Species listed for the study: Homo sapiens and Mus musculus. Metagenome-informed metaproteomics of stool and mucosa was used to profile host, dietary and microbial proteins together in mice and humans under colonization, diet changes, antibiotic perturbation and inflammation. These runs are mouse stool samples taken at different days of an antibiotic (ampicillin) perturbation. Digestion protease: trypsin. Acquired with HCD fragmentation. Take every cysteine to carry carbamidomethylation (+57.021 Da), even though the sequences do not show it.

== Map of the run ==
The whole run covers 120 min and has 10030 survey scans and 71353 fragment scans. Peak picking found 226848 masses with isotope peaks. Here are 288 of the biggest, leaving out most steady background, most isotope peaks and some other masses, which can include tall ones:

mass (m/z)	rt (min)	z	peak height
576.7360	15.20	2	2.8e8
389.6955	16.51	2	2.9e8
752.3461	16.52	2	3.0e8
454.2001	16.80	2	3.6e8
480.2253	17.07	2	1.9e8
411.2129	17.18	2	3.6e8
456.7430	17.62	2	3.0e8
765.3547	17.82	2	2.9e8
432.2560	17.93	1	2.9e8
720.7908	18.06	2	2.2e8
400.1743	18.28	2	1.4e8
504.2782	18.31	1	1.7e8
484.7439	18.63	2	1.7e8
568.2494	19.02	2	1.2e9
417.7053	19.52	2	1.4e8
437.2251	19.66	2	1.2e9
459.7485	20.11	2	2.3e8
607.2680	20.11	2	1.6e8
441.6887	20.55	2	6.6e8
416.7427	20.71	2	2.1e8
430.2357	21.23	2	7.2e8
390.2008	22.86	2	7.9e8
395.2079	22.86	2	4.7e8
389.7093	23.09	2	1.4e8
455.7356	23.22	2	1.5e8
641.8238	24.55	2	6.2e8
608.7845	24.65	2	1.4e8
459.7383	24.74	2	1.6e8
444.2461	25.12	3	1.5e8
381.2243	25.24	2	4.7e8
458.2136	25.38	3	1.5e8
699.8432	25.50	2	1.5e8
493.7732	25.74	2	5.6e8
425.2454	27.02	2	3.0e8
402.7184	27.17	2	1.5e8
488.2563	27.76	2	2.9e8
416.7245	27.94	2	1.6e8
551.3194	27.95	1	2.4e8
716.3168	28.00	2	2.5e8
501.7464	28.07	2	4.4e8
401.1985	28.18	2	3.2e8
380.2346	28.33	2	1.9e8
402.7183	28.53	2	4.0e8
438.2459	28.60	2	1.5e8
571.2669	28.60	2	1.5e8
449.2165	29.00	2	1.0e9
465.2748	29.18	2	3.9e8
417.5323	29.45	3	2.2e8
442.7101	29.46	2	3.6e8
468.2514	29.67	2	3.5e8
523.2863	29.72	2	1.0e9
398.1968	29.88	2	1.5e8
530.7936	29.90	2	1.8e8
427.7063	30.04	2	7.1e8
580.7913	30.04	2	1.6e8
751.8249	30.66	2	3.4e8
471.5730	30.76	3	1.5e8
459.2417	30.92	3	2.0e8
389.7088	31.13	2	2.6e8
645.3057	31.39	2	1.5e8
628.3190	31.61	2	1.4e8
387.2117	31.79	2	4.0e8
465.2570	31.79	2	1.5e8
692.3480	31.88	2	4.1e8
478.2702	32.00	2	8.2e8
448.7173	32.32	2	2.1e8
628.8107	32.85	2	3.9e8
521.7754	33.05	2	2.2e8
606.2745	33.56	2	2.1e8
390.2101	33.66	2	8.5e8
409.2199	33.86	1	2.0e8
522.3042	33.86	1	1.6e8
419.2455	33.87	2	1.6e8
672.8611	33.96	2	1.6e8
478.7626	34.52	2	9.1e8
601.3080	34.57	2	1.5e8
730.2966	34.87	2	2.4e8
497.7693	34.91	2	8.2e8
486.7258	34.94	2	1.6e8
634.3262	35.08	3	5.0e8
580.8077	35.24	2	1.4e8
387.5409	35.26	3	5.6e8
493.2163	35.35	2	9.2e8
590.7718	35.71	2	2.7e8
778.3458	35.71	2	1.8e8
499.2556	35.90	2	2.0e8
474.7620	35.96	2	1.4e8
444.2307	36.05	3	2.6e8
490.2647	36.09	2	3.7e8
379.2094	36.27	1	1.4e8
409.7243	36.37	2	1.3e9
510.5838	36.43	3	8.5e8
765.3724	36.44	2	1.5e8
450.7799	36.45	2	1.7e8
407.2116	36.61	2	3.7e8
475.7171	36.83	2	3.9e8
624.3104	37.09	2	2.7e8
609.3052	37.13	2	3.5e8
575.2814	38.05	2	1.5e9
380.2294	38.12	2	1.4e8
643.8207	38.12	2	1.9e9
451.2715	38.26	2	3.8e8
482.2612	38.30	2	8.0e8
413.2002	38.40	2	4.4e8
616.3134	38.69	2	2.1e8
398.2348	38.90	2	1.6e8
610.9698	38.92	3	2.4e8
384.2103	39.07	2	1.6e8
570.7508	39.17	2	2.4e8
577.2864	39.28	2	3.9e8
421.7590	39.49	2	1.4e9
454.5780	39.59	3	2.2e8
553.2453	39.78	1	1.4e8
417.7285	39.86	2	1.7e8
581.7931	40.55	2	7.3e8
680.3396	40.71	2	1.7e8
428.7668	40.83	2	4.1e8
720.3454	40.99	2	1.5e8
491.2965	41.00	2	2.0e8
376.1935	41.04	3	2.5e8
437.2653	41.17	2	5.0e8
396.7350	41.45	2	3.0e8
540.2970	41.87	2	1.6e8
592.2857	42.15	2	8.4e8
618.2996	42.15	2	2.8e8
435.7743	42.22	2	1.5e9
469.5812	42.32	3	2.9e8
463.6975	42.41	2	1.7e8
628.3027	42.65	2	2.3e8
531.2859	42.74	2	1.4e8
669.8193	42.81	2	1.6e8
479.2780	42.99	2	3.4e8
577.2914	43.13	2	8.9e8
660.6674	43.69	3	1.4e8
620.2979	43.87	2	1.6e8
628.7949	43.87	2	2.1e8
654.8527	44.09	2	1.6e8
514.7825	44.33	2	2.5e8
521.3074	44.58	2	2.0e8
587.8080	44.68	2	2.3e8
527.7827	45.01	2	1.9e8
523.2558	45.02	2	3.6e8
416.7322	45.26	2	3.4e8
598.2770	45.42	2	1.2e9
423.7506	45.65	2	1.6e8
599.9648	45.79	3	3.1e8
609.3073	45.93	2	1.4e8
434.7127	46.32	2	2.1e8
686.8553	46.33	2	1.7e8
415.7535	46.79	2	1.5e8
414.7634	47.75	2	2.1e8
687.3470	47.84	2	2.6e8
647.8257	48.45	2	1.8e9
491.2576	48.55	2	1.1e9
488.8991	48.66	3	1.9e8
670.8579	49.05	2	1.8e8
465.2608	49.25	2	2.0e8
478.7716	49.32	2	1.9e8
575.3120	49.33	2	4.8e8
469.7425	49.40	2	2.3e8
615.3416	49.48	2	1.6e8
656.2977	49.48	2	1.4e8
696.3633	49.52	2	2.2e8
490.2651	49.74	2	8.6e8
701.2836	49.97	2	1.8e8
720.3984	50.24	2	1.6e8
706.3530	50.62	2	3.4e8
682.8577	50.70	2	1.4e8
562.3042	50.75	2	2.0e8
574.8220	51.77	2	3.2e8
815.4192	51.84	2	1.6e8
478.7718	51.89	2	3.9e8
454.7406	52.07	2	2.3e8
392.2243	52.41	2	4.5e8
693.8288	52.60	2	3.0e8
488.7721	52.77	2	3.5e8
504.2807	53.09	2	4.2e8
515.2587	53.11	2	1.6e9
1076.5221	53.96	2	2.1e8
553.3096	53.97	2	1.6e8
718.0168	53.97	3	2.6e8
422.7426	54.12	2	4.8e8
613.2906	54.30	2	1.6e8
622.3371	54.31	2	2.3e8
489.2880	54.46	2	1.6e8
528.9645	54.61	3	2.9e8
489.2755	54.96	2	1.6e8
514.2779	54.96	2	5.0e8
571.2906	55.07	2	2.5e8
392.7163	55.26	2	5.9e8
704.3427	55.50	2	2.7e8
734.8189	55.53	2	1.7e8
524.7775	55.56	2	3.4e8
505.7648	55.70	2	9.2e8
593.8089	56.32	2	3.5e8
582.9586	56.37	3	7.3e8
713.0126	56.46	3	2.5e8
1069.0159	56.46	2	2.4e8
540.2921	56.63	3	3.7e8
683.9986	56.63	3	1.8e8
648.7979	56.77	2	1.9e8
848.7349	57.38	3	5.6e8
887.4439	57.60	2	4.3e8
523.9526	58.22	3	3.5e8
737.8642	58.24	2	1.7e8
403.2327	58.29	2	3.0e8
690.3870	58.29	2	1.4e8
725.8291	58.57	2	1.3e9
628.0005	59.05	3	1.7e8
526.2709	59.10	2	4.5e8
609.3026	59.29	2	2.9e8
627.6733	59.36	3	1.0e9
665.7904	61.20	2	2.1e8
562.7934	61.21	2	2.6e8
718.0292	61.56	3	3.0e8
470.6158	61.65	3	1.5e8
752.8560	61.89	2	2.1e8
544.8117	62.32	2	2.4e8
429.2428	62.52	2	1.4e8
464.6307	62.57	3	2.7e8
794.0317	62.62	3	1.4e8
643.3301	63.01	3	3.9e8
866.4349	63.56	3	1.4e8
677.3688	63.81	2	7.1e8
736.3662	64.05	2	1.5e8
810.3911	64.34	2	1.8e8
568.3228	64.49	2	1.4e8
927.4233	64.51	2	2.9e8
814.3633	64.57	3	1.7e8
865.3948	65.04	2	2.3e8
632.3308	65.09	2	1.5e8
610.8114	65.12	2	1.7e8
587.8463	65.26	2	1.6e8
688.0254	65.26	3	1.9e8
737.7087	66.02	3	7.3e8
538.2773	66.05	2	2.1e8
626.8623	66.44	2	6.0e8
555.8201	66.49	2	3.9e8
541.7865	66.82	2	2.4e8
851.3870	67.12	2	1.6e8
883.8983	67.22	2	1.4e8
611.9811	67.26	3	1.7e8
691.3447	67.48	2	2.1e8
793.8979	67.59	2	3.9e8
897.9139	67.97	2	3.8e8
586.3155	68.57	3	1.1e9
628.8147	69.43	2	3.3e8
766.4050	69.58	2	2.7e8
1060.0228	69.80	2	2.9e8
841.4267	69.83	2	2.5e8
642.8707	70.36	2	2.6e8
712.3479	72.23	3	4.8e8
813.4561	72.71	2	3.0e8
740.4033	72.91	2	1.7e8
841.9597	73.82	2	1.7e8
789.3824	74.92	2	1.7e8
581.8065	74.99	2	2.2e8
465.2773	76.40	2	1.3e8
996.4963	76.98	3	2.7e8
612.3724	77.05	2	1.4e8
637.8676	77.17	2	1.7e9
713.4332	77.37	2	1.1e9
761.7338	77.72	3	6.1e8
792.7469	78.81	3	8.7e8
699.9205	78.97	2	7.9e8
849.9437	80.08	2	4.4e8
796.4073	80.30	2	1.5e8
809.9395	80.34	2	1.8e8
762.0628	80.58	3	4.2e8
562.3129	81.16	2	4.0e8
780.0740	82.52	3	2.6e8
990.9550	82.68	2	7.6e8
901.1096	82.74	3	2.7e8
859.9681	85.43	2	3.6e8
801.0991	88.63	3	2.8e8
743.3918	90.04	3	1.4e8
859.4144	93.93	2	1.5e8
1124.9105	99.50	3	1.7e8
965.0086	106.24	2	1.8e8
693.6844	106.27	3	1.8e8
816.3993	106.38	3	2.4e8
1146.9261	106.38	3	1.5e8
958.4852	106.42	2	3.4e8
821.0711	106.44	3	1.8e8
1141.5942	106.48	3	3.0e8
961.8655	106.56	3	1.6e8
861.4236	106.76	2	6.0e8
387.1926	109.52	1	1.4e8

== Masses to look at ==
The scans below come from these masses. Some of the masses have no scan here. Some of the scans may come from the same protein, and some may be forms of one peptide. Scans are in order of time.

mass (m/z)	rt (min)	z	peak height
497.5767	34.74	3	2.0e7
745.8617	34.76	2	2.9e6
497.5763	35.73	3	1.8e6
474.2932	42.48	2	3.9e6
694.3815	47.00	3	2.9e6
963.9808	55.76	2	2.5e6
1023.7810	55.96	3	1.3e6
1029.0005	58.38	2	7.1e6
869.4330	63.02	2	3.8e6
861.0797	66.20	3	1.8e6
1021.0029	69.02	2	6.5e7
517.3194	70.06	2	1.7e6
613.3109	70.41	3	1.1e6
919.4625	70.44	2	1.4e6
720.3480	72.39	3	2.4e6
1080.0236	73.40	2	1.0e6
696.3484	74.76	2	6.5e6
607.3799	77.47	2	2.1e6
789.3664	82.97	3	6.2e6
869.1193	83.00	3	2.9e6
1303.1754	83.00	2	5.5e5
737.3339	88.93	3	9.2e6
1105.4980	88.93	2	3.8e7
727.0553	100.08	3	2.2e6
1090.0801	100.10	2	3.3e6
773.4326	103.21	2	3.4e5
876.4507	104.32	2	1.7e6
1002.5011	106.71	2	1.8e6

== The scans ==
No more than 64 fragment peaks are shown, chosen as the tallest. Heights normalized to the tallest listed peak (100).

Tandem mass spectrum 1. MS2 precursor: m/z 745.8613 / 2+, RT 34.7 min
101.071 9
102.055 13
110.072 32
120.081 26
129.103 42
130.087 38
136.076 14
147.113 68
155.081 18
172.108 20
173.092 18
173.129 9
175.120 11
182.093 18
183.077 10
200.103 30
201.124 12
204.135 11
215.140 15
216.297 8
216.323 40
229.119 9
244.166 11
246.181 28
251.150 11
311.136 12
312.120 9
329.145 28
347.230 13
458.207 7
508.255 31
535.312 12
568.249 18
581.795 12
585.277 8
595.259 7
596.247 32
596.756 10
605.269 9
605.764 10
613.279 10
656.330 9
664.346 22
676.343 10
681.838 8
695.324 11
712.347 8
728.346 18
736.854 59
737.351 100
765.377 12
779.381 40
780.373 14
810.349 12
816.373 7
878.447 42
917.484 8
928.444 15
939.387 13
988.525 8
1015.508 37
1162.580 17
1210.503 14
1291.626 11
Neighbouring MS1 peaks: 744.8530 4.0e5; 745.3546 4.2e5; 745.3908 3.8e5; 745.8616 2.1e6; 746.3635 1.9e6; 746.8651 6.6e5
Peak annotations: 147.113 y1 | 246.181 y2 | 347.230 y3 | 535.312 y5 | 664.346 y6 | 779.381 y7 | 878.447 y8 | 1015.508 y9 | 508.255 y9(2+) | 1162.580 y10 | 581.795 y10(2+) | 1291.626 y11 | 681.838 y12(2+) | 200.103 b2 | 329.145 b3 | 613.279 b5 | 712.347 b6 | 129.103 y1-H2O | 130.087 y1-NH3 | 182.093 b2-H2O | 183.077 b2-NH3 | 311.136 b3-H2O | 312.120 b3-NH3 | 458.207 b4-H2O | 595.259 b5-H2O | 596.247 b5-NH3 | 695.324 b6-NH3 | 810.349 b7-NH3 | 939.387 b8-NH3 | 101.071 a1 | 172.108 a2 | 585.277 a5 | 736.854 precursor-H2O(2+) | 737.351 precursor-NH3(2+) | 173.129 int(TV-CO) | 201.124 int(TV) | 102.055 Imm-E | 110.072 Imm-H | 120.081 Imm-F
Candidate: QAEFHVDESTTVK
Reliability: confident
Competing matches: n/a
Protein: Alpha-1-antitrypsin 1-5 (Serpina1e, Q00898, Mus musculus)

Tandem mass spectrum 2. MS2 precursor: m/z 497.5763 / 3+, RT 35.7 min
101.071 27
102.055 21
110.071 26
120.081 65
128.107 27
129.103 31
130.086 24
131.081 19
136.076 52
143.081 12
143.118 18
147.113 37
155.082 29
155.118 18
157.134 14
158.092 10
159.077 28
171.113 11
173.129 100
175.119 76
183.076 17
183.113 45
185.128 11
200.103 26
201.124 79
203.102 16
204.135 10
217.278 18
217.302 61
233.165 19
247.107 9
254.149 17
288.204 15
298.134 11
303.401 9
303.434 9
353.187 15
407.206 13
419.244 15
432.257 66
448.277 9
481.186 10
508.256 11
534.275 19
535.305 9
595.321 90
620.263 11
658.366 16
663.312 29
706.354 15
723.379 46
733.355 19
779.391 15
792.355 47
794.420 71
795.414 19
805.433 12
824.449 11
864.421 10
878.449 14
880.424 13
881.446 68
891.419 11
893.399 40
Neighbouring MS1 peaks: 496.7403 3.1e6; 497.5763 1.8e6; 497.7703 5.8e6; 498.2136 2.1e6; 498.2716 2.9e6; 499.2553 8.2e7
The same neutral mass as scan 1, at another charge. Shared peaks include that scan's b2, y1, y5, y8 and y9(2+).
Peak annotations: 147.113 y1 | 448.277 y4 | 535.305 y5 | 878.449 y8 | 508.256 y9(2+) | 200.103 b2 | 129.103 y1-H2O | 130.086 y1-NH3 | 183.076 b2-NH3 | 298.134 b5-H2O(2+) | 101.071 a1 | 102.055 Imm-E | 110.071 Imm-H | 120.081 Imm-F
Candidate: QAEFHVDESTTVK
Reliability: confident
Competing matches: n/a
Protein: Alpha-1-antitrypsin 1-5 (Serpina1e, Q00898, Mus musculus)

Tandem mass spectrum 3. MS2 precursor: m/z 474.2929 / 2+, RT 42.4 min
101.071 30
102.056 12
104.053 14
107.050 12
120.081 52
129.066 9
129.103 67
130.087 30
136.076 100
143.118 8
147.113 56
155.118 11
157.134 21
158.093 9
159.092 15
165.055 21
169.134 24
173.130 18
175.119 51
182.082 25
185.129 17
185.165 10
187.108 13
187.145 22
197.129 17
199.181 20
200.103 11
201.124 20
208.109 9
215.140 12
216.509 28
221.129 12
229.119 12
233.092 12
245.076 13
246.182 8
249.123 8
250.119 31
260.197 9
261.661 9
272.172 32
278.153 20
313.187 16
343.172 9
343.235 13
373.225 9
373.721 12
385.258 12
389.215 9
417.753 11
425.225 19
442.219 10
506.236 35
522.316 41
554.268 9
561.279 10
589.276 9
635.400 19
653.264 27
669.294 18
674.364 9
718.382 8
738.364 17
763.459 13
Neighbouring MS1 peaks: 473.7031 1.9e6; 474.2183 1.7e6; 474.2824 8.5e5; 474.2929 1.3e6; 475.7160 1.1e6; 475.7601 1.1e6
Peak annotations: 175.119 y1 | 272.172 y2 | 385.258 y3 | 522.316 y4 | 261.661 y4(2+) | 635.400 y5 | 763.459 y6 | 417.753 y7(2+) | 185.129 b2 | 313.187 b3 | 158.093 y1-NH3 | 373.721 y6-NH3(2+) | 157.134 a2 | 101.071 Imm-Q
Candidate: LAQIHIPR
Reliability: confident
Competing matches: n/a
Protein: Alpha-1-antitrypsin 1-5 (Serpina1e, Q00898, Mus musculus)

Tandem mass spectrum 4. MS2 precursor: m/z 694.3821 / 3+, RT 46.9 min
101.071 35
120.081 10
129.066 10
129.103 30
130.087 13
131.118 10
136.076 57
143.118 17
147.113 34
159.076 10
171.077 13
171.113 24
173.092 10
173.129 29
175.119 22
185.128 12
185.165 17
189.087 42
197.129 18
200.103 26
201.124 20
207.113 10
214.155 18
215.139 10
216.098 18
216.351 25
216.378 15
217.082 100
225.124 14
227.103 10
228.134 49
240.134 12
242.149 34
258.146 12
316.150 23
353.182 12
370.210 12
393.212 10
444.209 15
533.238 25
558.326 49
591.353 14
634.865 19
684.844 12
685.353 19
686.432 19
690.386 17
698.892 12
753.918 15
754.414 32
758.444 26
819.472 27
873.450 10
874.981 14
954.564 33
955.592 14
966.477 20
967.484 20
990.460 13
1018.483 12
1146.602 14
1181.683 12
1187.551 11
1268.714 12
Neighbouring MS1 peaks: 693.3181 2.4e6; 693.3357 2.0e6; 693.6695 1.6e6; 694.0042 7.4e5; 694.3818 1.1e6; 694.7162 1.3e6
Peak annotations: 147.113 y1 | 558.326 y6 | 1181.683 y12 | 591.353 y12(2+) | 1268.714 y13 | 634.865 y13(2+) | 698.892 y14(2+) | 819.472 y16(2+) | 217.082 b2 | 316.150 b3 | 444.209 b4 | 685.353 b6 | 129.103 y1-H2O | 130.087 y1-NH3 | 690.386 y14-NH3(2+) | 753.918 y15-H2O(2+) | 754.414 y15-NH3(2+) | 874.981 y17-NH3(2+) | 189.087 a2 | 216.098 int(GAS) | 240.134 int(ASV-H2O) | 258.146 int(ASV) | 370.210 int(QLQ) | 101.071 Imm-Q
Candidate: SEVQLQQSGPELVKPGASVK
Reliability: fairly confident
Competing matches: n/a
Protein: Igh protein (Igh, Q2KHS9, Mus musculus)

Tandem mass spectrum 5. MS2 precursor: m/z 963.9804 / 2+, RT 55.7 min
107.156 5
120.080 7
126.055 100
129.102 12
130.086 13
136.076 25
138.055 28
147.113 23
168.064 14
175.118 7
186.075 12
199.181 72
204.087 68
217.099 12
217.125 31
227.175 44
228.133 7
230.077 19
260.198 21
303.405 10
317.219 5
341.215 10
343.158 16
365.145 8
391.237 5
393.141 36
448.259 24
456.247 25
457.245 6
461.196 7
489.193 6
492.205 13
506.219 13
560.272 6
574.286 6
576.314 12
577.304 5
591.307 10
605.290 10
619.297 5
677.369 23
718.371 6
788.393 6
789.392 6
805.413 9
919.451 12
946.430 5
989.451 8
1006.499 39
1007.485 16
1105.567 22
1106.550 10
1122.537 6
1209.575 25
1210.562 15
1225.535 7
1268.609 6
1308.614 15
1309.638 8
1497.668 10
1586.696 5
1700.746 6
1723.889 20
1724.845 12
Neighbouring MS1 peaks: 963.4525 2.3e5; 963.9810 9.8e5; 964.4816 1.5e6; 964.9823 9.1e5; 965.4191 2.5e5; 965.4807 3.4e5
Peak annotations: 147.113 y1 | 260.198 y2 | 391.237 y3 | 448.259 y4 | 576.314 y5 | 677.369 y6 | 1209.575 y9 | 605.290 y9(2+) | 1700.746 y13 | 227.175 b2 | 341.215 b3 | 456.247 b4 | 619.297 b5 | 718.371 b6 | 805.413 b7 | 1122.537 b8 | 129.102 y1-H2O | 130.086 y1-NH3 | 788.393 b7-NH3 | 199.181 a2 | 343.158 int(IND) | 393.141 int(NDY) | 492.205 int(NDYV) | 136.076 Imm-Y
Candidate: LINDYVSN(hexnac)QTQGMIK
Reliability: tentative
Competing matches: LINDYVS(hexnac)NQTQGMIK, doubtful; LIN(hexnac)DYVSNQTQGMIK, doubtful
These differ only in where the modification sits.
Protein: Serine protease inhibitor A3K (Serpina3k, P07759, Mus musculus) (or a close relative), if the peptide is right

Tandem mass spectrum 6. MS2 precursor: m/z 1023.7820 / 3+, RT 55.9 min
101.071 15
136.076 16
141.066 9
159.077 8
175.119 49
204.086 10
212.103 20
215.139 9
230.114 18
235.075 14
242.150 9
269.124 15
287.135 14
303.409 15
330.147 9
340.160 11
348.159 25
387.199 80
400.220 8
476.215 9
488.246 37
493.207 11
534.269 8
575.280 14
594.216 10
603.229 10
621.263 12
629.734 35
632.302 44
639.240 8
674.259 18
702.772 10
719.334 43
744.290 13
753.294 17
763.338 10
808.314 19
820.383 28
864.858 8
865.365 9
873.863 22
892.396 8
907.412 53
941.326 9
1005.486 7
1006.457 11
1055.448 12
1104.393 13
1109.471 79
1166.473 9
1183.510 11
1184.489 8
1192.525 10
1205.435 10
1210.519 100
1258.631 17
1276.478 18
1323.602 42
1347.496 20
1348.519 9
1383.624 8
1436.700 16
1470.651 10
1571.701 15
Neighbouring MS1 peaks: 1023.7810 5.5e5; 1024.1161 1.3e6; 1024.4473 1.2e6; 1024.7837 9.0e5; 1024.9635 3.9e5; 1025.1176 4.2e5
Peak annotations: 175.119 y1 | 387.199 y3 | 488.246 y4 | 575.280 y5 | 632.302 y6 | 719.334 y7 | 820.383 y8 | 907.412 y9 | 1109.471 y11 | 1210.519 y12 | 1323.602 y13 | 1436.700 y14 | 493.207 b5 | 621.263 b6 | 941.326 b8 | 1104.393 b9 | 1205.435 b10 | 1276.478 b11 | 141.066 int(GT-H2O) | 159.077 int(GT) | 212.103 int(TQ-H2O) | 215.139 int(LT) | 230.114 int(TQ) | 242.150 int(QL) | 269.124 int(GTQ-H2O) | 287.135 int(GTQ) | 400.220 int(GTQL) | 101.071 Imm-Q | 136.076 Imm-Y
Candidate: YGSGQQCCYTAAGTQLLTSDSTSGSTPDR
Reliability: confident
Competing matches: n/a
Protein: Sushi domain-containing protein 2 (Susd2, Q9DBX3, Mus musculus)

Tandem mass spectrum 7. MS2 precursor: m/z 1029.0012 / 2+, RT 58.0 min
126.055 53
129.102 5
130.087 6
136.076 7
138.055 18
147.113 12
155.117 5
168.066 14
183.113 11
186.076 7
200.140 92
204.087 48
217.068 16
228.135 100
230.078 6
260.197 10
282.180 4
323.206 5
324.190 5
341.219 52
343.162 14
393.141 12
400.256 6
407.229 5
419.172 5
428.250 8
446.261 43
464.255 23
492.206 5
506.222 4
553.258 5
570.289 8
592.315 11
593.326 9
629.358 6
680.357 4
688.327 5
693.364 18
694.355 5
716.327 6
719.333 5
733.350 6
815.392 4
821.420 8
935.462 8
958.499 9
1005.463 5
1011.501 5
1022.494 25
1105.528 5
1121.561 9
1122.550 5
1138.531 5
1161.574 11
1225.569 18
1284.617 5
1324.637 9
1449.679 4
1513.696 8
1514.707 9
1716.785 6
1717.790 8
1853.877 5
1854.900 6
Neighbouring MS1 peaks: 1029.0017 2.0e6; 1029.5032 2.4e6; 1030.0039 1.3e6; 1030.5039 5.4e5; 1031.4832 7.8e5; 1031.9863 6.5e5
Peak annotations: 147.113 y1 | 260.197 y2 | 407.229 y3 | 464.255 y4 | 592.315 y5 | 693.364 y6 | 821.420 y7 | 1138.531 y8 | 1225.569 y9 | 1324.637 y10 | 1716.785 y13 | 228.135 b2 | 341.219 b3 | 570.289 b5 | 733.350 b6 | 129.102 y1-H2O | 130.087 y1-NH3 | 400.256 y4-CH4SO | 629.358 y6-CH4SO | 1161.574 y9-CH4SO | 323.206 b3-H2O | 324.190 b3-NH3 | 553.258 b5-NH3 | 716.327 b6-NH3 | 815.392 b7-NH3 | 200.140 a2 | 230.078 int(ND) | 343.162 int(IND) | 393.141 int(NDY) | 492.206 int(NDYV) | 506.222 int(INDY) | 136.076 Imm-Y | 1717.790 y13 M+1
Candidate: NLINDYVSN(hexnac)QTQGM(ox)IK
Reliability: tentative
Competing matches: NLINDYVS(hexnac)NQTQGM(ox)IK, tentative
These differ only in where the modification sits.
Protein: Serine protease inhibitor A3K (Serpina3k, P07759, Mus musculus)

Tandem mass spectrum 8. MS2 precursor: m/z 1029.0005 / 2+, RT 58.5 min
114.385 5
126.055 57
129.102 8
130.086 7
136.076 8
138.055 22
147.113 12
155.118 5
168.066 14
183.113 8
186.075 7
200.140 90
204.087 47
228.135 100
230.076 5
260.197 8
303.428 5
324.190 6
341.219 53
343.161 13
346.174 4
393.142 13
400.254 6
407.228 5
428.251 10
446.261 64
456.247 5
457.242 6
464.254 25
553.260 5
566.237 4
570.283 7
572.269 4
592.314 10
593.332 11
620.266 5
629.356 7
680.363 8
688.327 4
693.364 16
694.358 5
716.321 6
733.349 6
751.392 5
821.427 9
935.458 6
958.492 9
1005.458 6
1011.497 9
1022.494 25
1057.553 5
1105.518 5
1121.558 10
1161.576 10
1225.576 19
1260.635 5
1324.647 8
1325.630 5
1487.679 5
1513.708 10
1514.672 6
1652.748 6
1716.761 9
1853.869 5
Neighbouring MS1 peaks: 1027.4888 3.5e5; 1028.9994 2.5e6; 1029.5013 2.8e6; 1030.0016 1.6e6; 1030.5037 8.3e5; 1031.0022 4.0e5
Peak annotations: 147.113 y1 | 260.197 y2 | 407.228 y3 | 464.254 y4 | 592.314 y5 | 693.364 y6 | 821.427 y7 | 935.458 y8 | 1225.576 y9 | 1324.647 y10 | 1487.679 y11 | 1716.761 y13 | 228.135 b2 | 341.219 b3 | 570.283 b5 | 733.349 b6 | 129.102 y1-H2O | 130.086 y1-NH3 | 400.254 y4-CH4SO | 1161.576 y9-CH4SO | 324.190 b3-NH3 | 553.260 b5-NH3 | 716.321 b6-NH3 | 1105.518 b8-NH3 | 200.140 a2 | 230.076 int(ND) | 343.161 int(IND) | 393.142 int(NDY) | 456.247 int(LIND) | 136.076 Imm-Y
Candidate: NLINDYVS(hexnac)NQTQGM(ox)IK
Reliability: tentative
Competing matches: NLINDYVSN(hexnac)QTQGM(ox)IK, doubtful
These differ only in where the modification sits.
Protein: Serine protease inhibitor A3K (Serpina3k, P07759, Mus musculus), if the peptide is right

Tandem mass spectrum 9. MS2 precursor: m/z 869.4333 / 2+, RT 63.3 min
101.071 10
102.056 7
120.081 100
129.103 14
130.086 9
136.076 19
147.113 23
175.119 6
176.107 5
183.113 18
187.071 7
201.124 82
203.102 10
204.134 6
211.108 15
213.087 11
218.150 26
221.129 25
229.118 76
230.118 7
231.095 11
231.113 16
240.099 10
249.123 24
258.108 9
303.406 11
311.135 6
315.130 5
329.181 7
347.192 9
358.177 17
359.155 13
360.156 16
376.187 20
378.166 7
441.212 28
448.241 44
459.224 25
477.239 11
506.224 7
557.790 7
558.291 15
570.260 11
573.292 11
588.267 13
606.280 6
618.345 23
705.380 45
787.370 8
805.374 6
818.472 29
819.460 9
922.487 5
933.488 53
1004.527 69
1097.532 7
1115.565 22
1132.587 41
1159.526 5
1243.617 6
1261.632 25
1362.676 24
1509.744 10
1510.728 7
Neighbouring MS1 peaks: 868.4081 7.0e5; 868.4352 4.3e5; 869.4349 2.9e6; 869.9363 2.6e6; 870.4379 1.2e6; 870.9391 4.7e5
Peak annotations: 147.113 y1 | 218.150 y2 | 347.192 y3 | 448.241 y4 | 618.345 y6 | 705.380 y7 | 933.488 y9 | 1004.527 y10 | 1132.587 y11 | 1261.632 y12 | 1362.676 y13 | 1509.744 y14 | 229.118 b2 | 376.187 b3 | 477.239 b4 | 606.280 b5 | 805.374 b7 | 129.103 y1-H2O | 130.086 y1-NH3 | 329.181 y3-H2O | 1115.565 y11-NH3 | 557.790 y11-H2O(2+) | 1243.617 y12-H2O | 211.108 b2-H2O | 358.177 b3-H2O | 459.224 b4-H2O | 588.267 b5-H2O | 787.370 b7-H2O | 1159.526 b11-H2O | 102.056 a1 | 201.124 a2 | 187.071 int(AD) | 221.129 int(FT-CO) | 231.113 int(FT-H2O) | 240.099 int(EQ-H2O) | 249.123 int(FT) | 258.108 int(EQ) | 315.130 int(QAD) | 359.155 int(TEQ) | 360.156 int(FTE-H2O) | 378.166 int(FTE) | 506.224 int(FTEQ) | 101.071 Imm-Q | 120.081 Imm-F
Candidate: EVFTEQADLSGITEAK
Reliability: confident
Competing matches: n/a
Protein: a variant or close relative of Serine protease inhibitor A3K (Serpina3k, P07759, Mus musculus)

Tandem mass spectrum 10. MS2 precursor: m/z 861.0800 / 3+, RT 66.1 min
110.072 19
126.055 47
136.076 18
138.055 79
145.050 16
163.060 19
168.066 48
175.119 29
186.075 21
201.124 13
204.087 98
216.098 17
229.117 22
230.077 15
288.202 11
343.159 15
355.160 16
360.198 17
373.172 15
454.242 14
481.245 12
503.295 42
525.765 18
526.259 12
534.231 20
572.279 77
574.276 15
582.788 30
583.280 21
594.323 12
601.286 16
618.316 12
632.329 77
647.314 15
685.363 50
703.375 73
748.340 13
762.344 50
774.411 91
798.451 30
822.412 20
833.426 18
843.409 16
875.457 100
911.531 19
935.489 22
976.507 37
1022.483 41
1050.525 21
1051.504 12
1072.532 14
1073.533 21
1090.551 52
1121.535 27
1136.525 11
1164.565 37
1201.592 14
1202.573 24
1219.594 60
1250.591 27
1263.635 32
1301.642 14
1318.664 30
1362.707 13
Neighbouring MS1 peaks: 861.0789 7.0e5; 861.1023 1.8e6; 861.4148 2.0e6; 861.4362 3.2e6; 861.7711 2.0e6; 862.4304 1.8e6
Peak annotations: none made
Candidate: no reliable match

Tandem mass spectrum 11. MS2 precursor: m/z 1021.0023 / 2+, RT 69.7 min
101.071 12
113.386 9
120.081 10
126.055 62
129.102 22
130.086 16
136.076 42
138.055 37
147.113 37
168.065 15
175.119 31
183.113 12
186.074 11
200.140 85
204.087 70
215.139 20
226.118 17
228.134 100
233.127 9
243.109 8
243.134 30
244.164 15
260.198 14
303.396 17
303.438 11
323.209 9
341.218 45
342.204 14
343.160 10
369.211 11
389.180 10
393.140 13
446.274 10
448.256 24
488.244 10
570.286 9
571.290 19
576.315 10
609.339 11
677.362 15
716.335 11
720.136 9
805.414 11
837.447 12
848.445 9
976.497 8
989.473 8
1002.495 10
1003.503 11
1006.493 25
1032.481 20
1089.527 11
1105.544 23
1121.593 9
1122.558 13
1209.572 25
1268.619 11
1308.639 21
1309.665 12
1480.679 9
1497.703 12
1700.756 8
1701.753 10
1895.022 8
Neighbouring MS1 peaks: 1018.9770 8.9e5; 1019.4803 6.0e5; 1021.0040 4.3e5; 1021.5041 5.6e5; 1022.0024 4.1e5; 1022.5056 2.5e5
Peak annotations: 147.113 y1 | 260.198 y2 | 448.256 y4 | 576.315 y5 | 677.362 y6 | 805.414 y7 | 1122.558 y8 | 1209.572 y9 | 1308.639 y10 | 1700.756 y13 | 228.134 b2 | 341.218 b3 | 570.286 b5 | 129.102 y1-H2O | 130.086 y1-NH3 | 323.209 b3-H2O | 716.335 b6-NH3 | 200.140 a2 | 343.160 int(IND) | 393.140 int(NDY) | 101.071 Imm-Q | 136.076 Imm-Y | 1701.753 y13 M+1
Candidate: NLINDYVSN(hexnac)QTQGMIK
Reliability: leaning
Competing matches: NLIN(hexnac)DYVSNQTQGMIK, doubtful
These differ only in where the modification sits.
Protein: Serine protease inhibitor A3K (Serpina3k, P07759, Mus musculus)

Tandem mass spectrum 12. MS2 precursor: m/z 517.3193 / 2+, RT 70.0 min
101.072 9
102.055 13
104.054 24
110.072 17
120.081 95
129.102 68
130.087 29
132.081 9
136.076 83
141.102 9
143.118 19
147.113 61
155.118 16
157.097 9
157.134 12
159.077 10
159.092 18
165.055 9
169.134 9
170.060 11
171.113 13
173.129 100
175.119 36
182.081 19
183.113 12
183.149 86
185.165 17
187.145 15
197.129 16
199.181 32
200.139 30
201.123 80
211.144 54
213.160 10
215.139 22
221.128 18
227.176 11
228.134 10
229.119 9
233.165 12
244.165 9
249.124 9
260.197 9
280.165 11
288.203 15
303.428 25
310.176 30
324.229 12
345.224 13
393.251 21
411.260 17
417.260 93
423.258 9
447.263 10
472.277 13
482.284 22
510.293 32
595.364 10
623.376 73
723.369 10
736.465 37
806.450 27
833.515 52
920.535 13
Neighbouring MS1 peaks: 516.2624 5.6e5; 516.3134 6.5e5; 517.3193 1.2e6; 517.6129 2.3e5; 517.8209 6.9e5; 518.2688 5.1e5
Peak annotations: 147.113 y1 | 310.176 y2 | 423.258 y3 | 623.376 y5 | 736.465 y6 | 833.515 y7 | 417.260 y7(2+) | 201.123 b2 | 411.260 b4 | 129.102 y1-H2O | 130.087 y1-NH3 | 183.113 b2-H2O | 280.165 b3-H2O | 393.251 b4-H2O | 173.129 a2 | 183.149 int(PI-CO) | 199.181 int(IL-CO) | 211.144 int(PI) | 227.176 int(IL) | 136.076 Imm-Y
Candidate: LSPISILYK
Reliability: confident
Competing matches: n/a
Protein: Growth/differentiation factor 2 (Gdf2, Q9WV56, Mus musculus)

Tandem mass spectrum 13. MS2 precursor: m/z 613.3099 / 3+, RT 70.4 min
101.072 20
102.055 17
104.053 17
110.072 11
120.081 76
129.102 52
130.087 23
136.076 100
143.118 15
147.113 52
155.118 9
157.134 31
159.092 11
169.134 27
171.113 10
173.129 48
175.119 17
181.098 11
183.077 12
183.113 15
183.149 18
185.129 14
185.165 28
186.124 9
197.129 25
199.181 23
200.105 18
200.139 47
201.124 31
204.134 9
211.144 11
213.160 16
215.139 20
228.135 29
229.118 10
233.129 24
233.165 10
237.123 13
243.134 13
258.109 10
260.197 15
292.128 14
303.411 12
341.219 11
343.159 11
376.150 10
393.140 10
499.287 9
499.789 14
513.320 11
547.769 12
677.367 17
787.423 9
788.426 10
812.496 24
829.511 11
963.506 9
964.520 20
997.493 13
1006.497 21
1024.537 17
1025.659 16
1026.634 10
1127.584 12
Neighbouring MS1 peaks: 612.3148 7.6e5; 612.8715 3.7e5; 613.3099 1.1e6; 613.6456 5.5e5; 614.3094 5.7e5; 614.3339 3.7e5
Peak annotations: 147.113 y1 | 260.197 y2 | 677.367 y6 | 1006.497 y9 | 228.135 b2 | 341.219 b3 | 129.102 y1-H2O | 130.087 y1-NH3 | 200.139 a2 | 343.159 int(IND) | 393.140 int(NDY) | 101.072 Imm-Q | 104.053 Imm-M | 136.076 Imm-Y
Candidate: NLINDYVSNQTQGMIK
Reliability: fairly confident
Competing matches: n/a
Protein: Serine protease inhibitor A3K (Serpina3k, P07759, Mus musculus)

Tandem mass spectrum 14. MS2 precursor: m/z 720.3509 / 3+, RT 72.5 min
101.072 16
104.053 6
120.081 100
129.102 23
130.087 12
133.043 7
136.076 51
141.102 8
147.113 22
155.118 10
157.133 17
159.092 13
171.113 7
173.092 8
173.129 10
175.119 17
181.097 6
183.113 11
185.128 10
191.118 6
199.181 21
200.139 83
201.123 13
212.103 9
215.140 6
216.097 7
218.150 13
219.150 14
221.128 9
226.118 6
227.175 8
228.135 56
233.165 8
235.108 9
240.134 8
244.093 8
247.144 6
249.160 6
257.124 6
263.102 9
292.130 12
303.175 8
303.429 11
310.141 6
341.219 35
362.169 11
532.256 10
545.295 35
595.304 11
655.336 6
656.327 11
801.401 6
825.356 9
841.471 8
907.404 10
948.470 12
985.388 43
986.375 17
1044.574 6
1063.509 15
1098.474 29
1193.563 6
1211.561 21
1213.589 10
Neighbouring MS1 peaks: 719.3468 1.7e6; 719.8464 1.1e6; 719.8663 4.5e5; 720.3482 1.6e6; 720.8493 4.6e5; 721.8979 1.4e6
Peak annotations: 147.113 y1 | 218.150 y2 | 545.295 y5 | 801.401 y7 | 948.470 y8 | 1063.509 y9 | 532.256 y9(2+) | 185.128 b2 | 1211.561 b11 | 129.102 y1-H2O | 130.087 y1-NH3 | 200.139 y2-H2O | 201.123 y2-NH3 | 655.336 y6-H2O | 656.327 y6-NH3 | 1193.563 b11-H2O | 157.133 a2 | 101.072 Imm-Q | 120.081 Imm-F | 136.076 Imm-Y
Candidate: ALYQTEAFTADFQQPTEAK
Reliability: fairly confident
Competing matches: n/a
Protein: Serine protease inhibitor A3K (Serpina3k, P07759, Mus musculus)

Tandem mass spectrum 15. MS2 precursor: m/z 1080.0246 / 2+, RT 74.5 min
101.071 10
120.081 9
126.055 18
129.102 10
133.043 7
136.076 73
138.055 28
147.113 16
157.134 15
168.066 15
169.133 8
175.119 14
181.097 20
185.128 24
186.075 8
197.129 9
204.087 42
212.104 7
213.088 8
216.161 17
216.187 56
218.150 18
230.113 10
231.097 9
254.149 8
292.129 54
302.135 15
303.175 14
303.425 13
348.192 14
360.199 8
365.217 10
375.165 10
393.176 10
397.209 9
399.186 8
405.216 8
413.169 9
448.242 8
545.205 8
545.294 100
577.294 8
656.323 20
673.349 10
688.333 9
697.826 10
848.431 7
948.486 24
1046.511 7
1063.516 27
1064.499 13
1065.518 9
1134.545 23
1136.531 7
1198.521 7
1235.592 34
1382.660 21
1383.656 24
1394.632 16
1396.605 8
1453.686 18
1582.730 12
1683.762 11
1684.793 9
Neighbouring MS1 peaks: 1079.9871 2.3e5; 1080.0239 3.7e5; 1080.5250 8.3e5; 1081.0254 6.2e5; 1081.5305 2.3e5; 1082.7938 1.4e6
Same neutral mass as scan 14, in a different charge state, but 2 min later. Shared peaks include that scan's b2, y1, y2, y5, y8 and y9.
Peak annotations: 147.113 y1 | 218.150 y2 | 448.242 y4 | 545.294 y5 | 673.349 y6 | 948.486 y8 | 1063.516 y9 | 1134.545 y10 | 1235.592 y11 | 1382.660 y12 | 1453.686 y13 | 1582.730 y14 | 1683.762 y15 | 185.128 b2 | 348.192 b3 | 577.294 b5 | 129.102 y1-H2O | 656.323 y6-NH3 | 688.333 b6-H2O | 157.134 a2 | 212.104 int(QT-H2O) | 213.088 int(TE-H2O) | 230.113 int(QT) | 231.097 int(TE) | 292.129 int(YQ) | 302.135 int(TEA) | 375.165 int(YQT-H2O) | 393.176 int(YQT) | 399.186 int(PTEA) | 405.216 int(LYQ) | 101.071 Imm-Q | 120.081 Imm-F | 136.076 Imm-Y | 1383.656 y12 M+1
Candidate: ALYQTEAFTADFQQPTEAK
Reliability: confident
Competing matches: n/a
Protein: Serine protease inhibitor A3K (Serpina3k, P07759, Mus musculus)

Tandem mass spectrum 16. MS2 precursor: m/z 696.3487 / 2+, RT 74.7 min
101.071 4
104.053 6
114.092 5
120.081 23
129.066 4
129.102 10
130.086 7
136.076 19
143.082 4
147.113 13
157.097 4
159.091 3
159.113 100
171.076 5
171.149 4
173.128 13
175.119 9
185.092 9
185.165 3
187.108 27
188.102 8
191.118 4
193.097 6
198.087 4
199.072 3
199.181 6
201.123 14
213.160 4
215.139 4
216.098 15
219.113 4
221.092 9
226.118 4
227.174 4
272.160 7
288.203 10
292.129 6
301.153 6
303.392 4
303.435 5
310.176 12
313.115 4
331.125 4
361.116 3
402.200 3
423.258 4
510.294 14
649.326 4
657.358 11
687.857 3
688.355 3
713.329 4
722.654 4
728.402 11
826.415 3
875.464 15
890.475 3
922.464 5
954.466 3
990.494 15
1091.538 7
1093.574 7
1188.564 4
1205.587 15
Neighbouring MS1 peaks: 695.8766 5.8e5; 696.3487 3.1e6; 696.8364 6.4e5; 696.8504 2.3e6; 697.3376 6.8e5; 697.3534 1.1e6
Peak annotations: 147.113 y1 | 310.176 y2 | 423.258 y3 | 510.294 y4 | 657.358 y5 | 728.402 y6 | 875.464 y7 | 990.494 y8 | 1091.538 y9 | 1205.587 y10 | 187.108 b2 | 301.153 b3 | 402.200 b4 | 129.102 y1-H2O | 130.086 y1-NH3 | 1188.564 y10-NH3 | 159.113 a2 | 173.128 int(SL-CO) | 188.102 int(NT-CO) | 191.118 int(FA-CO) | 198.087 int(NT-H2O) | 201.123 int(SL) | 216.098 int(NT) | 219.113 int(FA) | 313.115 int(NTD-H2O) | 331.125 int(NTD) | 120.081 Imm-F | 136.076 Imm-Y
Candidate: SVNTDFAFSLYK
Reliability: confident
Competing matches: n/a
Protein: Serine protease inhibitor A3K (Serpina3k, P07759, Mus musculus)

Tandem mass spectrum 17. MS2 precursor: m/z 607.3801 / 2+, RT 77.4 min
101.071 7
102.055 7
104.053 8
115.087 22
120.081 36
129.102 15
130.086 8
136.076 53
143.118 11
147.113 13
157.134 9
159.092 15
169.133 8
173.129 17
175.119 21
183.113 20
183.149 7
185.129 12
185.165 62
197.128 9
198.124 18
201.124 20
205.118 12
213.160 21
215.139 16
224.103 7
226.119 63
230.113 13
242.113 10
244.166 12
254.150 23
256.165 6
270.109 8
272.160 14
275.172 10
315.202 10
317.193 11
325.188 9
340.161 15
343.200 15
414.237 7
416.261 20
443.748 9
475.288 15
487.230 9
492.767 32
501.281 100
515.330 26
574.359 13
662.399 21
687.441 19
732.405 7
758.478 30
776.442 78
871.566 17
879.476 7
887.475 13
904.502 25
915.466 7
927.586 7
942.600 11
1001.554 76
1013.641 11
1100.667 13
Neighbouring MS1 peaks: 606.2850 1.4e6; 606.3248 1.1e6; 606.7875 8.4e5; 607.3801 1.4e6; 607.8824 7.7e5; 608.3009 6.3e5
Peak annotations: 147.113 y1 | 275.172 y3 | 475.288 y5 | 574.359 y6 | 687.441 y7 | 758.478 y8 | 871.566 y9 | 942.600 y10 | 1013.641 y11 | 1100.667 y12 | 201.124 b2 | 272.160 b3 | 343.200 b4 | 129.102 y1-H2O | 130.086 y1-NH3 | 183.113 b2-H2O | 254.150 b3-H2O | 325.188 b4-H2O | 173.129 a2 | 244.166 a3 | 315.202 a4 | 230.113 int(SAA) | 256.165 int(AAL)
Candidate: ISAALALVSLGAK
Reliability: fairly confident
Competing matches: ISAALAIVSLGAK, doubtful
I/L variants: identical fragment masses.
Protein: Serine protease inhibitor A3K (Serpina3k, P07759, Mus musculus) (or a close relative)

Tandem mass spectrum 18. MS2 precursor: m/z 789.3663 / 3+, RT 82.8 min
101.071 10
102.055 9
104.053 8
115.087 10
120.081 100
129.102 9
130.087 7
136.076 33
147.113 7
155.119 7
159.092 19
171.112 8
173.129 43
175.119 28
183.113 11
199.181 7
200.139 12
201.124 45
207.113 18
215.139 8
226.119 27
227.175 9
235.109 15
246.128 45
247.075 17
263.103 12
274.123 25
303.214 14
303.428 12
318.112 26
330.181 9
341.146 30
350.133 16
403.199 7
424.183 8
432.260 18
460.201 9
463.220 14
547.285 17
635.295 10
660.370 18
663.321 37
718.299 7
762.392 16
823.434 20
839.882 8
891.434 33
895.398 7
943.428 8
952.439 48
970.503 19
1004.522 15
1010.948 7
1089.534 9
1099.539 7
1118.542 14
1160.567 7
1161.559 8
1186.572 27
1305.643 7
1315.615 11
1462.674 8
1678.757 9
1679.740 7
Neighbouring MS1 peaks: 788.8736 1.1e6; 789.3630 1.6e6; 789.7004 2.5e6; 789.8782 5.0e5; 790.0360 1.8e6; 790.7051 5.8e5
Peak annotations: 175.119 y1 | 303.214 y2 | 432.260 y3 | 547.285 y4 | 660.370 y5 | 823.434 y6 | 970.503 y7 | 1099.539 y8 | 1186.572 y9 | 1315.615 y10 | 1462.674 y11 | 1678.757 y13 | 839.882 y13(2+) | 952.439 y15(2+) | 201.124 b2 | 463.220 b4 | 895.398 y14-NH3(2+) | 943.428 y15-H2O(2+) | 183.113 b2-H2O | 330.181 b3-H2O | 173.129 a2 | 207.113 int(SF-CO) | 226.119 int(PQ) | 235.109 int(SF) | 263.103 int(FD) | 341.146 int(DPQ) | 350.133 int(SFD) | 101.071 Imm-Q | 102.055 Imm-E | 120.081 Imm-F | 136.076 Imm-Y
Candidate: ISFDPQDTFESEFYLDEKR
Reliability: confident
Competing matches: n/a
Protein: Serine protease inhibitor A3K (Serpina3k, P07759, Mus musculus) (or a close relative)

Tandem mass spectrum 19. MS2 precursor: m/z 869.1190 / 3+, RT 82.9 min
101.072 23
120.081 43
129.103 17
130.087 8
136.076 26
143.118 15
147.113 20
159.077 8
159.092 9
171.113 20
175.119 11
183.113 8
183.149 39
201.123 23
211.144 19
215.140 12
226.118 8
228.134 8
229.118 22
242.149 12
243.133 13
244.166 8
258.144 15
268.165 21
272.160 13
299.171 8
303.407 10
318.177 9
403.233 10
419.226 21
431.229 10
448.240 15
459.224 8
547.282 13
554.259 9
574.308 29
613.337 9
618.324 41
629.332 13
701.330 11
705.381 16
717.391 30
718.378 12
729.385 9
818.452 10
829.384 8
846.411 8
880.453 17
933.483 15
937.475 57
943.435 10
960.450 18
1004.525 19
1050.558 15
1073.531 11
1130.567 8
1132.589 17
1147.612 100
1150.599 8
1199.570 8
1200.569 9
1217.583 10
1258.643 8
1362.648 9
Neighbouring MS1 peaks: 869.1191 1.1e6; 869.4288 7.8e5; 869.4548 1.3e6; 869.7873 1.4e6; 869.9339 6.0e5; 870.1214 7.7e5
Relative to scan 9, this peptide measures about 867.48 Da heavier. Recurring here: scan 9's y1, y4, y7, y9, y10, y11 and y13.
Peak annotations: 147.113 y1 | 448.240 y4 | 705.381 y7 | 818.452 y8 | 933.483 y9 | 1004.525 y10 | 1132.589 y11 | 1362.648 y13 | 129.103 y1-H2O | 130.087 y1-NH3 | 201.123 y2-NH3 | 272.160 y5-H2O(2+) | 613.337 b11-H2O(2+) | 258.144 int(LSG) | 101.072 Imm-Q | 120.081 Imm-F
Candidate: VLPEMGIKEVFTEQADLSGITEAK
Reliability: fairly confident
Competing matches: n/a
Protein: a variant or close relative of Serine protease inhibitor A3K (Serpina3k, P07759, Mus musculus)

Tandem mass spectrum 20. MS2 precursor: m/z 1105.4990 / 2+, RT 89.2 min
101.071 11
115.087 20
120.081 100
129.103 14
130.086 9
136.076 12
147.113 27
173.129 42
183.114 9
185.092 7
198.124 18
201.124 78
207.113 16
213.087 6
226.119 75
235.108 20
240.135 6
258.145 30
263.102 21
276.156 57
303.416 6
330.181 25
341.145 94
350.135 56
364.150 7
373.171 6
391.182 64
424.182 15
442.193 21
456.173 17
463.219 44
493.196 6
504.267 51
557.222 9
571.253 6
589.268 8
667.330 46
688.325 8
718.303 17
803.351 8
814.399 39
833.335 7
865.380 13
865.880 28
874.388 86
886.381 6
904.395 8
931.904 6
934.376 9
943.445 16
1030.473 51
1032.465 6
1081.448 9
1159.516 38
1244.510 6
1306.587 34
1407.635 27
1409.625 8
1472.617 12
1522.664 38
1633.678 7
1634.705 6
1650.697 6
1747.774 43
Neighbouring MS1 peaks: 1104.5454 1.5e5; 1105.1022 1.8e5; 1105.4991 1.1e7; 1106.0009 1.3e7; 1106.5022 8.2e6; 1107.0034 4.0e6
Relative to scan 18, this peptide measures about 156.09 Da lighter. Shared peaks include that scan's b2 and b4. Shifted by that mass: scan 18's y4 to 391.182 (y3 here), y5 to 504.267 (y4 here), y6 to 667.330 (y5 here), y7 to 814.399 (y6 here), y8 to 943.445 (y7 here).
Peak annotations: 147.113 y1 | 276.156 y2 | 391.182 y3 | 504.267 y4 | 667.330 y5 | 814.399 y6 | 943.445 y7 | 1030.473 y8 | 1159.516 y9 | 1306.587 y10 | 1407.635 y11 | 1522.664 y12 | 1747.774 y14 | 874.388 y14(2+) | 931.904 y15(2+) | 201.124 b2 | 463.219 b4 | 688.325 b6 | 803.351 b7 | 129.103 y1-H2O | 130.086 y1-NH3 | 258.145 y2-H2O | 373.171 y3-H2O | 571.253 y9-H2O(2+) | 1633.678 y13-NH3 | 865.380 y14-H2O(2+) | 865.880 y14-NH3(2+) | 183.114 b2-H2O | 330.181 b3-H2O | 173.129 a2 | 185.092 int(DP-CO) | 198.124 int(PQ-CO) | 207.113 int(SF-CO) | 213.087 int(DP) | 226.119 int(PQ) | 235.108 int(SF) | 263.102 int(FD) | 341.145 int(DPQ) | 350.135 int(SFD) | 364.150 int(DTF) | 442.193 int(PQDT) | 456.173 int(DPQD) | 493.196 int(DTFE) | 718.303 int(PQDTFE) | 101.071 Imm-Q | 120.081 Imm-F | 136.076 Imm-Y
Candidate: ISFDPQDTFESEFYLDEK
Reliability: confident
Competing matches: n/a
Protein: Serine protease inhibitor A3K (Serpina3k, P07759, Mus musculus) (or a close relative)

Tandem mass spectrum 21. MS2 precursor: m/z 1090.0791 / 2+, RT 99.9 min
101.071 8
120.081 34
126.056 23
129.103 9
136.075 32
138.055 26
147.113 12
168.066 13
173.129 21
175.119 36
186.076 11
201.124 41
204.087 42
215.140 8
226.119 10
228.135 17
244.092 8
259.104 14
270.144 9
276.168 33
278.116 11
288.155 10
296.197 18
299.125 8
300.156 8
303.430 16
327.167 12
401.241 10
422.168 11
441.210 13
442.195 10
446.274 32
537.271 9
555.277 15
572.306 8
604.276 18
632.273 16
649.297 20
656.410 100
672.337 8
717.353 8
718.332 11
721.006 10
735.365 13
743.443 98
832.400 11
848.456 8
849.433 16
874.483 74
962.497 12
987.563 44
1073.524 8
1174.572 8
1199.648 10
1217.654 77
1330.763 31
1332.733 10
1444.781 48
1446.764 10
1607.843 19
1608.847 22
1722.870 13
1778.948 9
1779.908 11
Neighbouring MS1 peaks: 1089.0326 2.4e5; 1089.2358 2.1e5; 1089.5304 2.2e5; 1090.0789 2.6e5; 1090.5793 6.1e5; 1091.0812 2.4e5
Peak annotations: 175.119 y1 | 276.168 y2 | 446.274 y4 | 656.410 y6 | 743.443 y7 | 874.483 y8 | 987.563 y9 | 1217.654 y11 | 1444.781 y13 | 1607.843 y14 | 201.124 b2 | 401.241 b4 | 572.306 b6 | 735.365 b7 | 962.497 b9 | 1199.648 y11-H2O | 296.197 b3-H2O | 555.277 b6-NH3 | 717.353 b7-H2O | 1073.524 b10-H2O | 1174.572 b11-H2O | 173.129 a2 | 215.140 int(TL) | 228.135 int(NL) | 259.104 int(SGN) | 270.144 int(SIS-H2O) | 278.116 int(NY) | 288.155 int(SIS) | 422.168 int(SGNY) | 136.075 Imm-Y | 1608.847 y14 M+1
Candidate: LSISGNYNLETLMSPLGITR
Reliability: confident
Competing matches: n/a
Protein: Alpha-1-antitrypsin 1-5 (Serpina1e, Q00898, Mus musculus)

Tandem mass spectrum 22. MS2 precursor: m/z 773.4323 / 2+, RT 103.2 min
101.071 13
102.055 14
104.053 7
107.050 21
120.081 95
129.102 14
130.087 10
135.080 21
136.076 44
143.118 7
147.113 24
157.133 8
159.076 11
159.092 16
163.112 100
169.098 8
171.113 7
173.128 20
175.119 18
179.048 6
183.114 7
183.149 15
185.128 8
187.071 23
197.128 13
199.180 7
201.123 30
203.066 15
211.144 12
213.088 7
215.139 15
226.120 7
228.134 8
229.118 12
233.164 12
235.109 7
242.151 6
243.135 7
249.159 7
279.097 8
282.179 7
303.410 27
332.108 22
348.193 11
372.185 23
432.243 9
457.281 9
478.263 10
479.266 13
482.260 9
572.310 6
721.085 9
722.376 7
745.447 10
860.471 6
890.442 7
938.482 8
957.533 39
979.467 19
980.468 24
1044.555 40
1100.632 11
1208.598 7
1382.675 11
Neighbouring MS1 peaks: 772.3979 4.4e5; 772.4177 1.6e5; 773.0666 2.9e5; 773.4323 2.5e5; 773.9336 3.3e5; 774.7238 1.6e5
Peak annotations: 147.113 y1 | 432.243 y4 | 745.447 y7 | 860.471 y8 | 957.533 y9 | 479.266 y9(2+) | 1044.555 y10 | 242.151 b2 | 129.102 y1-H2O | 130.087 y1-NH3 | 372.185 b3-NH3 | 572.310 b5-NH3 | 101.071 a1 | 348.193 int(FIS) | 102.055 Imm-E | 120.081 Imm-F
Candidate: QIFISPDSLLGVEK
Reliability: confident
Competing matches: n/a
Protein: Cell adhesion molecule CEACAM18 (Ceacam18, Q9D871, Mus musculus)

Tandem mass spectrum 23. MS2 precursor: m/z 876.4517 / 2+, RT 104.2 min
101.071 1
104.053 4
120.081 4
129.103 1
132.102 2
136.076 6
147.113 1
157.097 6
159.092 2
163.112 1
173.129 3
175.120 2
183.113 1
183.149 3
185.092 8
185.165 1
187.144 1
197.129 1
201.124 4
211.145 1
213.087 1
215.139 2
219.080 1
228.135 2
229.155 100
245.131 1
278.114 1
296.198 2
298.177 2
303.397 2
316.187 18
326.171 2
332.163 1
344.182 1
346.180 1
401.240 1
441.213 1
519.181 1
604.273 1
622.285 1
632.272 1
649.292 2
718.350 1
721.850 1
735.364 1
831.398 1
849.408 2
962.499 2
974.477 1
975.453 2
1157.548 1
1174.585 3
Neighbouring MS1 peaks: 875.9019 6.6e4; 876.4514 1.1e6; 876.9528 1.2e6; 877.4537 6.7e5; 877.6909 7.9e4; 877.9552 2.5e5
Relative to scan 21, the neutral mass is about 427.25 Da lighter. The peaks in common include that scan's b2, b4, b7 and b9. Moved by the same mass: that scan's y6 to 229.155 (y2 here), y7 to 316.187 (y3 here).
Peak annotations: 132.102 y1 | 229.155 y2 | 316.187 y3 | 201.124 b2 | 401.240 b4 | 735.364 b7 | 849.408 b8 | 962.499 b9 | 211.145 y2-H2O | 298.177 y3-H2O | 183.113 b2-H2O | 296.198 b3-H2O | 831.398 b8-H2O | 1174.585 b11-H2O | 173.129 a2 | 157.097 int(SP-CO) | 185.092 int(SP) | 187.144 int(TL-CO) | 197.129 int(TL-H2O) | 215.139 int(TL) | 219.080 int(MS) | 228.135 int(NL) | 245.131 int(LM) | 278.114 int(NY) | 326.171 int(LET-H2O) | 332.163 int(LMS) | 344.182 int(LET) | 346.180 int(TLM) | 104.053 Imm-M | 136.076 Imm-Y
Candidate: LSISGNYNLETLMSPL
Reliability: confident
Competing matches: n/a
Protein: Alpha-1-antitrypsin 1-5 (Serpina1e, Q00898, Mus musculus)

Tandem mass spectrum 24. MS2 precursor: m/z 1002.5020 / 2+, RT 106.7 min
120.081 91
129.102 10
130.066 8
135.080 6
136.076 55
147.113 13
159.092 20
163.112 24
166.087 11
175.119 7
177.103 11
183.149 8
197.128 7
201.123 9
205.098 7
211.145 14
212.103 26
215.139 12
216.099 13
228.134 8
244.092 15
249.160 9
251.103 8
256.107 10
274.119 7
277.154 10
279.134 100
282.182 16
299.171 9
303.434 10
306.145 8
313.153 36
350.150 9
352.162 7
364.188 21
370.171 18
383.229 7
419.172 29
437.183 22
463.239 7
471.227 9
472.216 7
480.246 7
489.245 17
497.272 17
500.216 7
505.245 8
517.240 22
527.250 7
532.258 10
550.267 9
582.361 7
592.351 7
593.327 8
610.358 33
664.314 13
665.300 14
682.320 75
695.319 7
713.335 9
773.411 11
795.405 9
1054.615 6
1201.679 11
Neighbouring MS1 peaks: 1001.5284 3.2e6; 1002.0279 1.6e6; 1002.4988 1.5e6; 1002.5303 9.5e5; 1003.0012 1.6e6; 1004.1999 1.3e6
Peak annotations: 166.087 y1 | 313.153 y2 | 370.171 y3 | 471.227 y4 | 682.320 y6 | 795.405 y7 | 274.119 b2 | 437.183 b3 | 550.267 b4 | 713.335 b5 | 664.314 y6-H2O | 665.300 y6-NH3 | 256.107 b2-H2O | 419.172 b3-H2O | 532.258 b4-H2O | 695.319 b5-H2O | 177.103 int(GF-CO) | 183.149 int(PL-CO) | 205.098 int(GF) | 211.145 int(PL) | 212.103 int(PN) | 216.099 int(TN) | 228.134 int(NI) | 249.160 int(YL-CO) | 251.103 int(SY) | 277.154 int(YL) | 282.182 int(PLA) | 306.145 int(TGF) | 364.188 int(SYL) | 383.229 int(PLAT) | 497.272 int(PLATN) | 517.240 int(PNTGF) | 527.250 int(SYLY) | 610.358 int(PLATNI) | 120.081 Imm-F | 136.076 Imm-Y | 159.092 Imm-W
Candidate: WSYLYPLATNIPNTGFF
Reliability: confident
Competing matches: n/a
Protein: Sushi domain-containing protein 2 (Susd2, Q9DBX3, Mus musculus)

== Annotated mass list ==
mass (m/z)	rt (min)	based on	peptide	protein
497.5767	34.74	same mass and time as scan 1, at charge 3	QAEFHVDESTTVK	Serpina1e
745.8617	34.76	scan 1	QAEFHVDESTTVK	Serpina1e
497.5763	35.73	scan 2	QAEFHVDESTTVK	Serpina1e
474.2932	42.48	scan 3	LAQIHIPR	Serpina1e
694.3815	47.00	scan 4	SEVQLQQSGPELVKPGASVK	Igh
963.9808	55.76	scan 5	LINDYVSN(hexnac)QTQGMIK (uncertain)	Serpina3k (or a close relative), if the peptide is right
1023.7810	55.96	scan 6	YGSGQQCCYTAAGTQLLTSDSTSGSTPDR	Susd2
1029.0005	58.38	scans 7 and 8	NLINDYVS(hexnac)NQTQGM(ox)IK (uncertain)	Serpina3k, if the peptide is right
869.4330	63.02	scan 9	EVFTEQADLSGITEAK	a variant or close relative of Serpina3k
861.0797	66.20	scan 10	unknown	-
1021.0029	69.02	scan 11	NLINDYVSN(hexnac)QTQGMIK (site uncertain)	Serpina3k
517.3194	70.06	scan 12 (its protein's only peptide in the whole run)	LSPISILYK	Gdf2 (rests on one peptide)
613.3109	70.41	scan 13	NLINDYVSNQTQGMIK	Serpina3k
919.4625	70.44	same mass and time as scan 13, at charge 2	NLINDYVSNQTQGMIK	Serpina3k
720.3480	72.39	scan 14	ALYQTEAFTADFQQPTEAK	Serpina3k
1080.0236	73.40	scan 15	ALYQTEAFTADFQQPTEAK	Serpina3k
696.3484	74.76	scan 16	SVNTDFAFSLYK	Serpina3k
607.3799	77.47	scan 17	ISAALALVSLGAK	Serpina3k (or a close relative)
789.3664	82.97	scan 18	ISFDPQDTFESEFYLDEKR	Serpina3k (or a close relative)
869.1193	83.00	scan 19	VLPEMGIKEVFTEQADLSGITEAK	a variant or close relative of Serpina3k
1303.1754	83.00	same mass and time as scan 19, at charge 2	VLPEMGIKEVFTEQADLSGITEAK	a variant or close relative of Serpina3k
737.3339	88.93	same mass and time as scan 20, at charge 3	ISFDPQDTFESEFYLDEK	Serpina3k (or a close relative)
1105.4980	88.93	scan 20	ISFDPQDTFESEFYLDEK	Serpina3k (or a close relative)
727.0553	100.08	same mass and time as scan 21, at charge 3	LSISGNYNLETLMSPLGITR	Serpina1e
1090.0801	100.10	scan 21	LSISGNYNLETLMSPLGITR	Serpina1e
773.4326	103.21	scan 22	QIFISPDSLLGVEK	Ceacam18
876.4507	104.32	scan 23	LSISGNYNLETLMSPL	Serpina1e
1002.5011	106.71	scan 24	WSYLYPLATNIPNTGFF	Susd2

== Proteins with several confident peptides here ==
- Scans 1, 2, 3, 21 and 23: 4 peptides of Alpha-1-antitrypsin 1-5 (Serpina1e, Q00898, Mus musculus). These scans cover residues 223-235 and 301-328 of its 413 residues.
- Scans 6 and 24: 2 peptides of Sushi domain-containing protein 2 (Susd2, Q9DBX3, Mus musculus). These scans cover residues 211-227 and 357-385 of its 820 residues.
- Scans 7, 9, 11, 13, 14, 15, 16, 17, 18, 19 and 20: 8 peptides of Serine protease inhibitor A3K (Serpina3k, P07759, Mus musculus) or of its close relatives. Scans 5 and 8 may belong here too.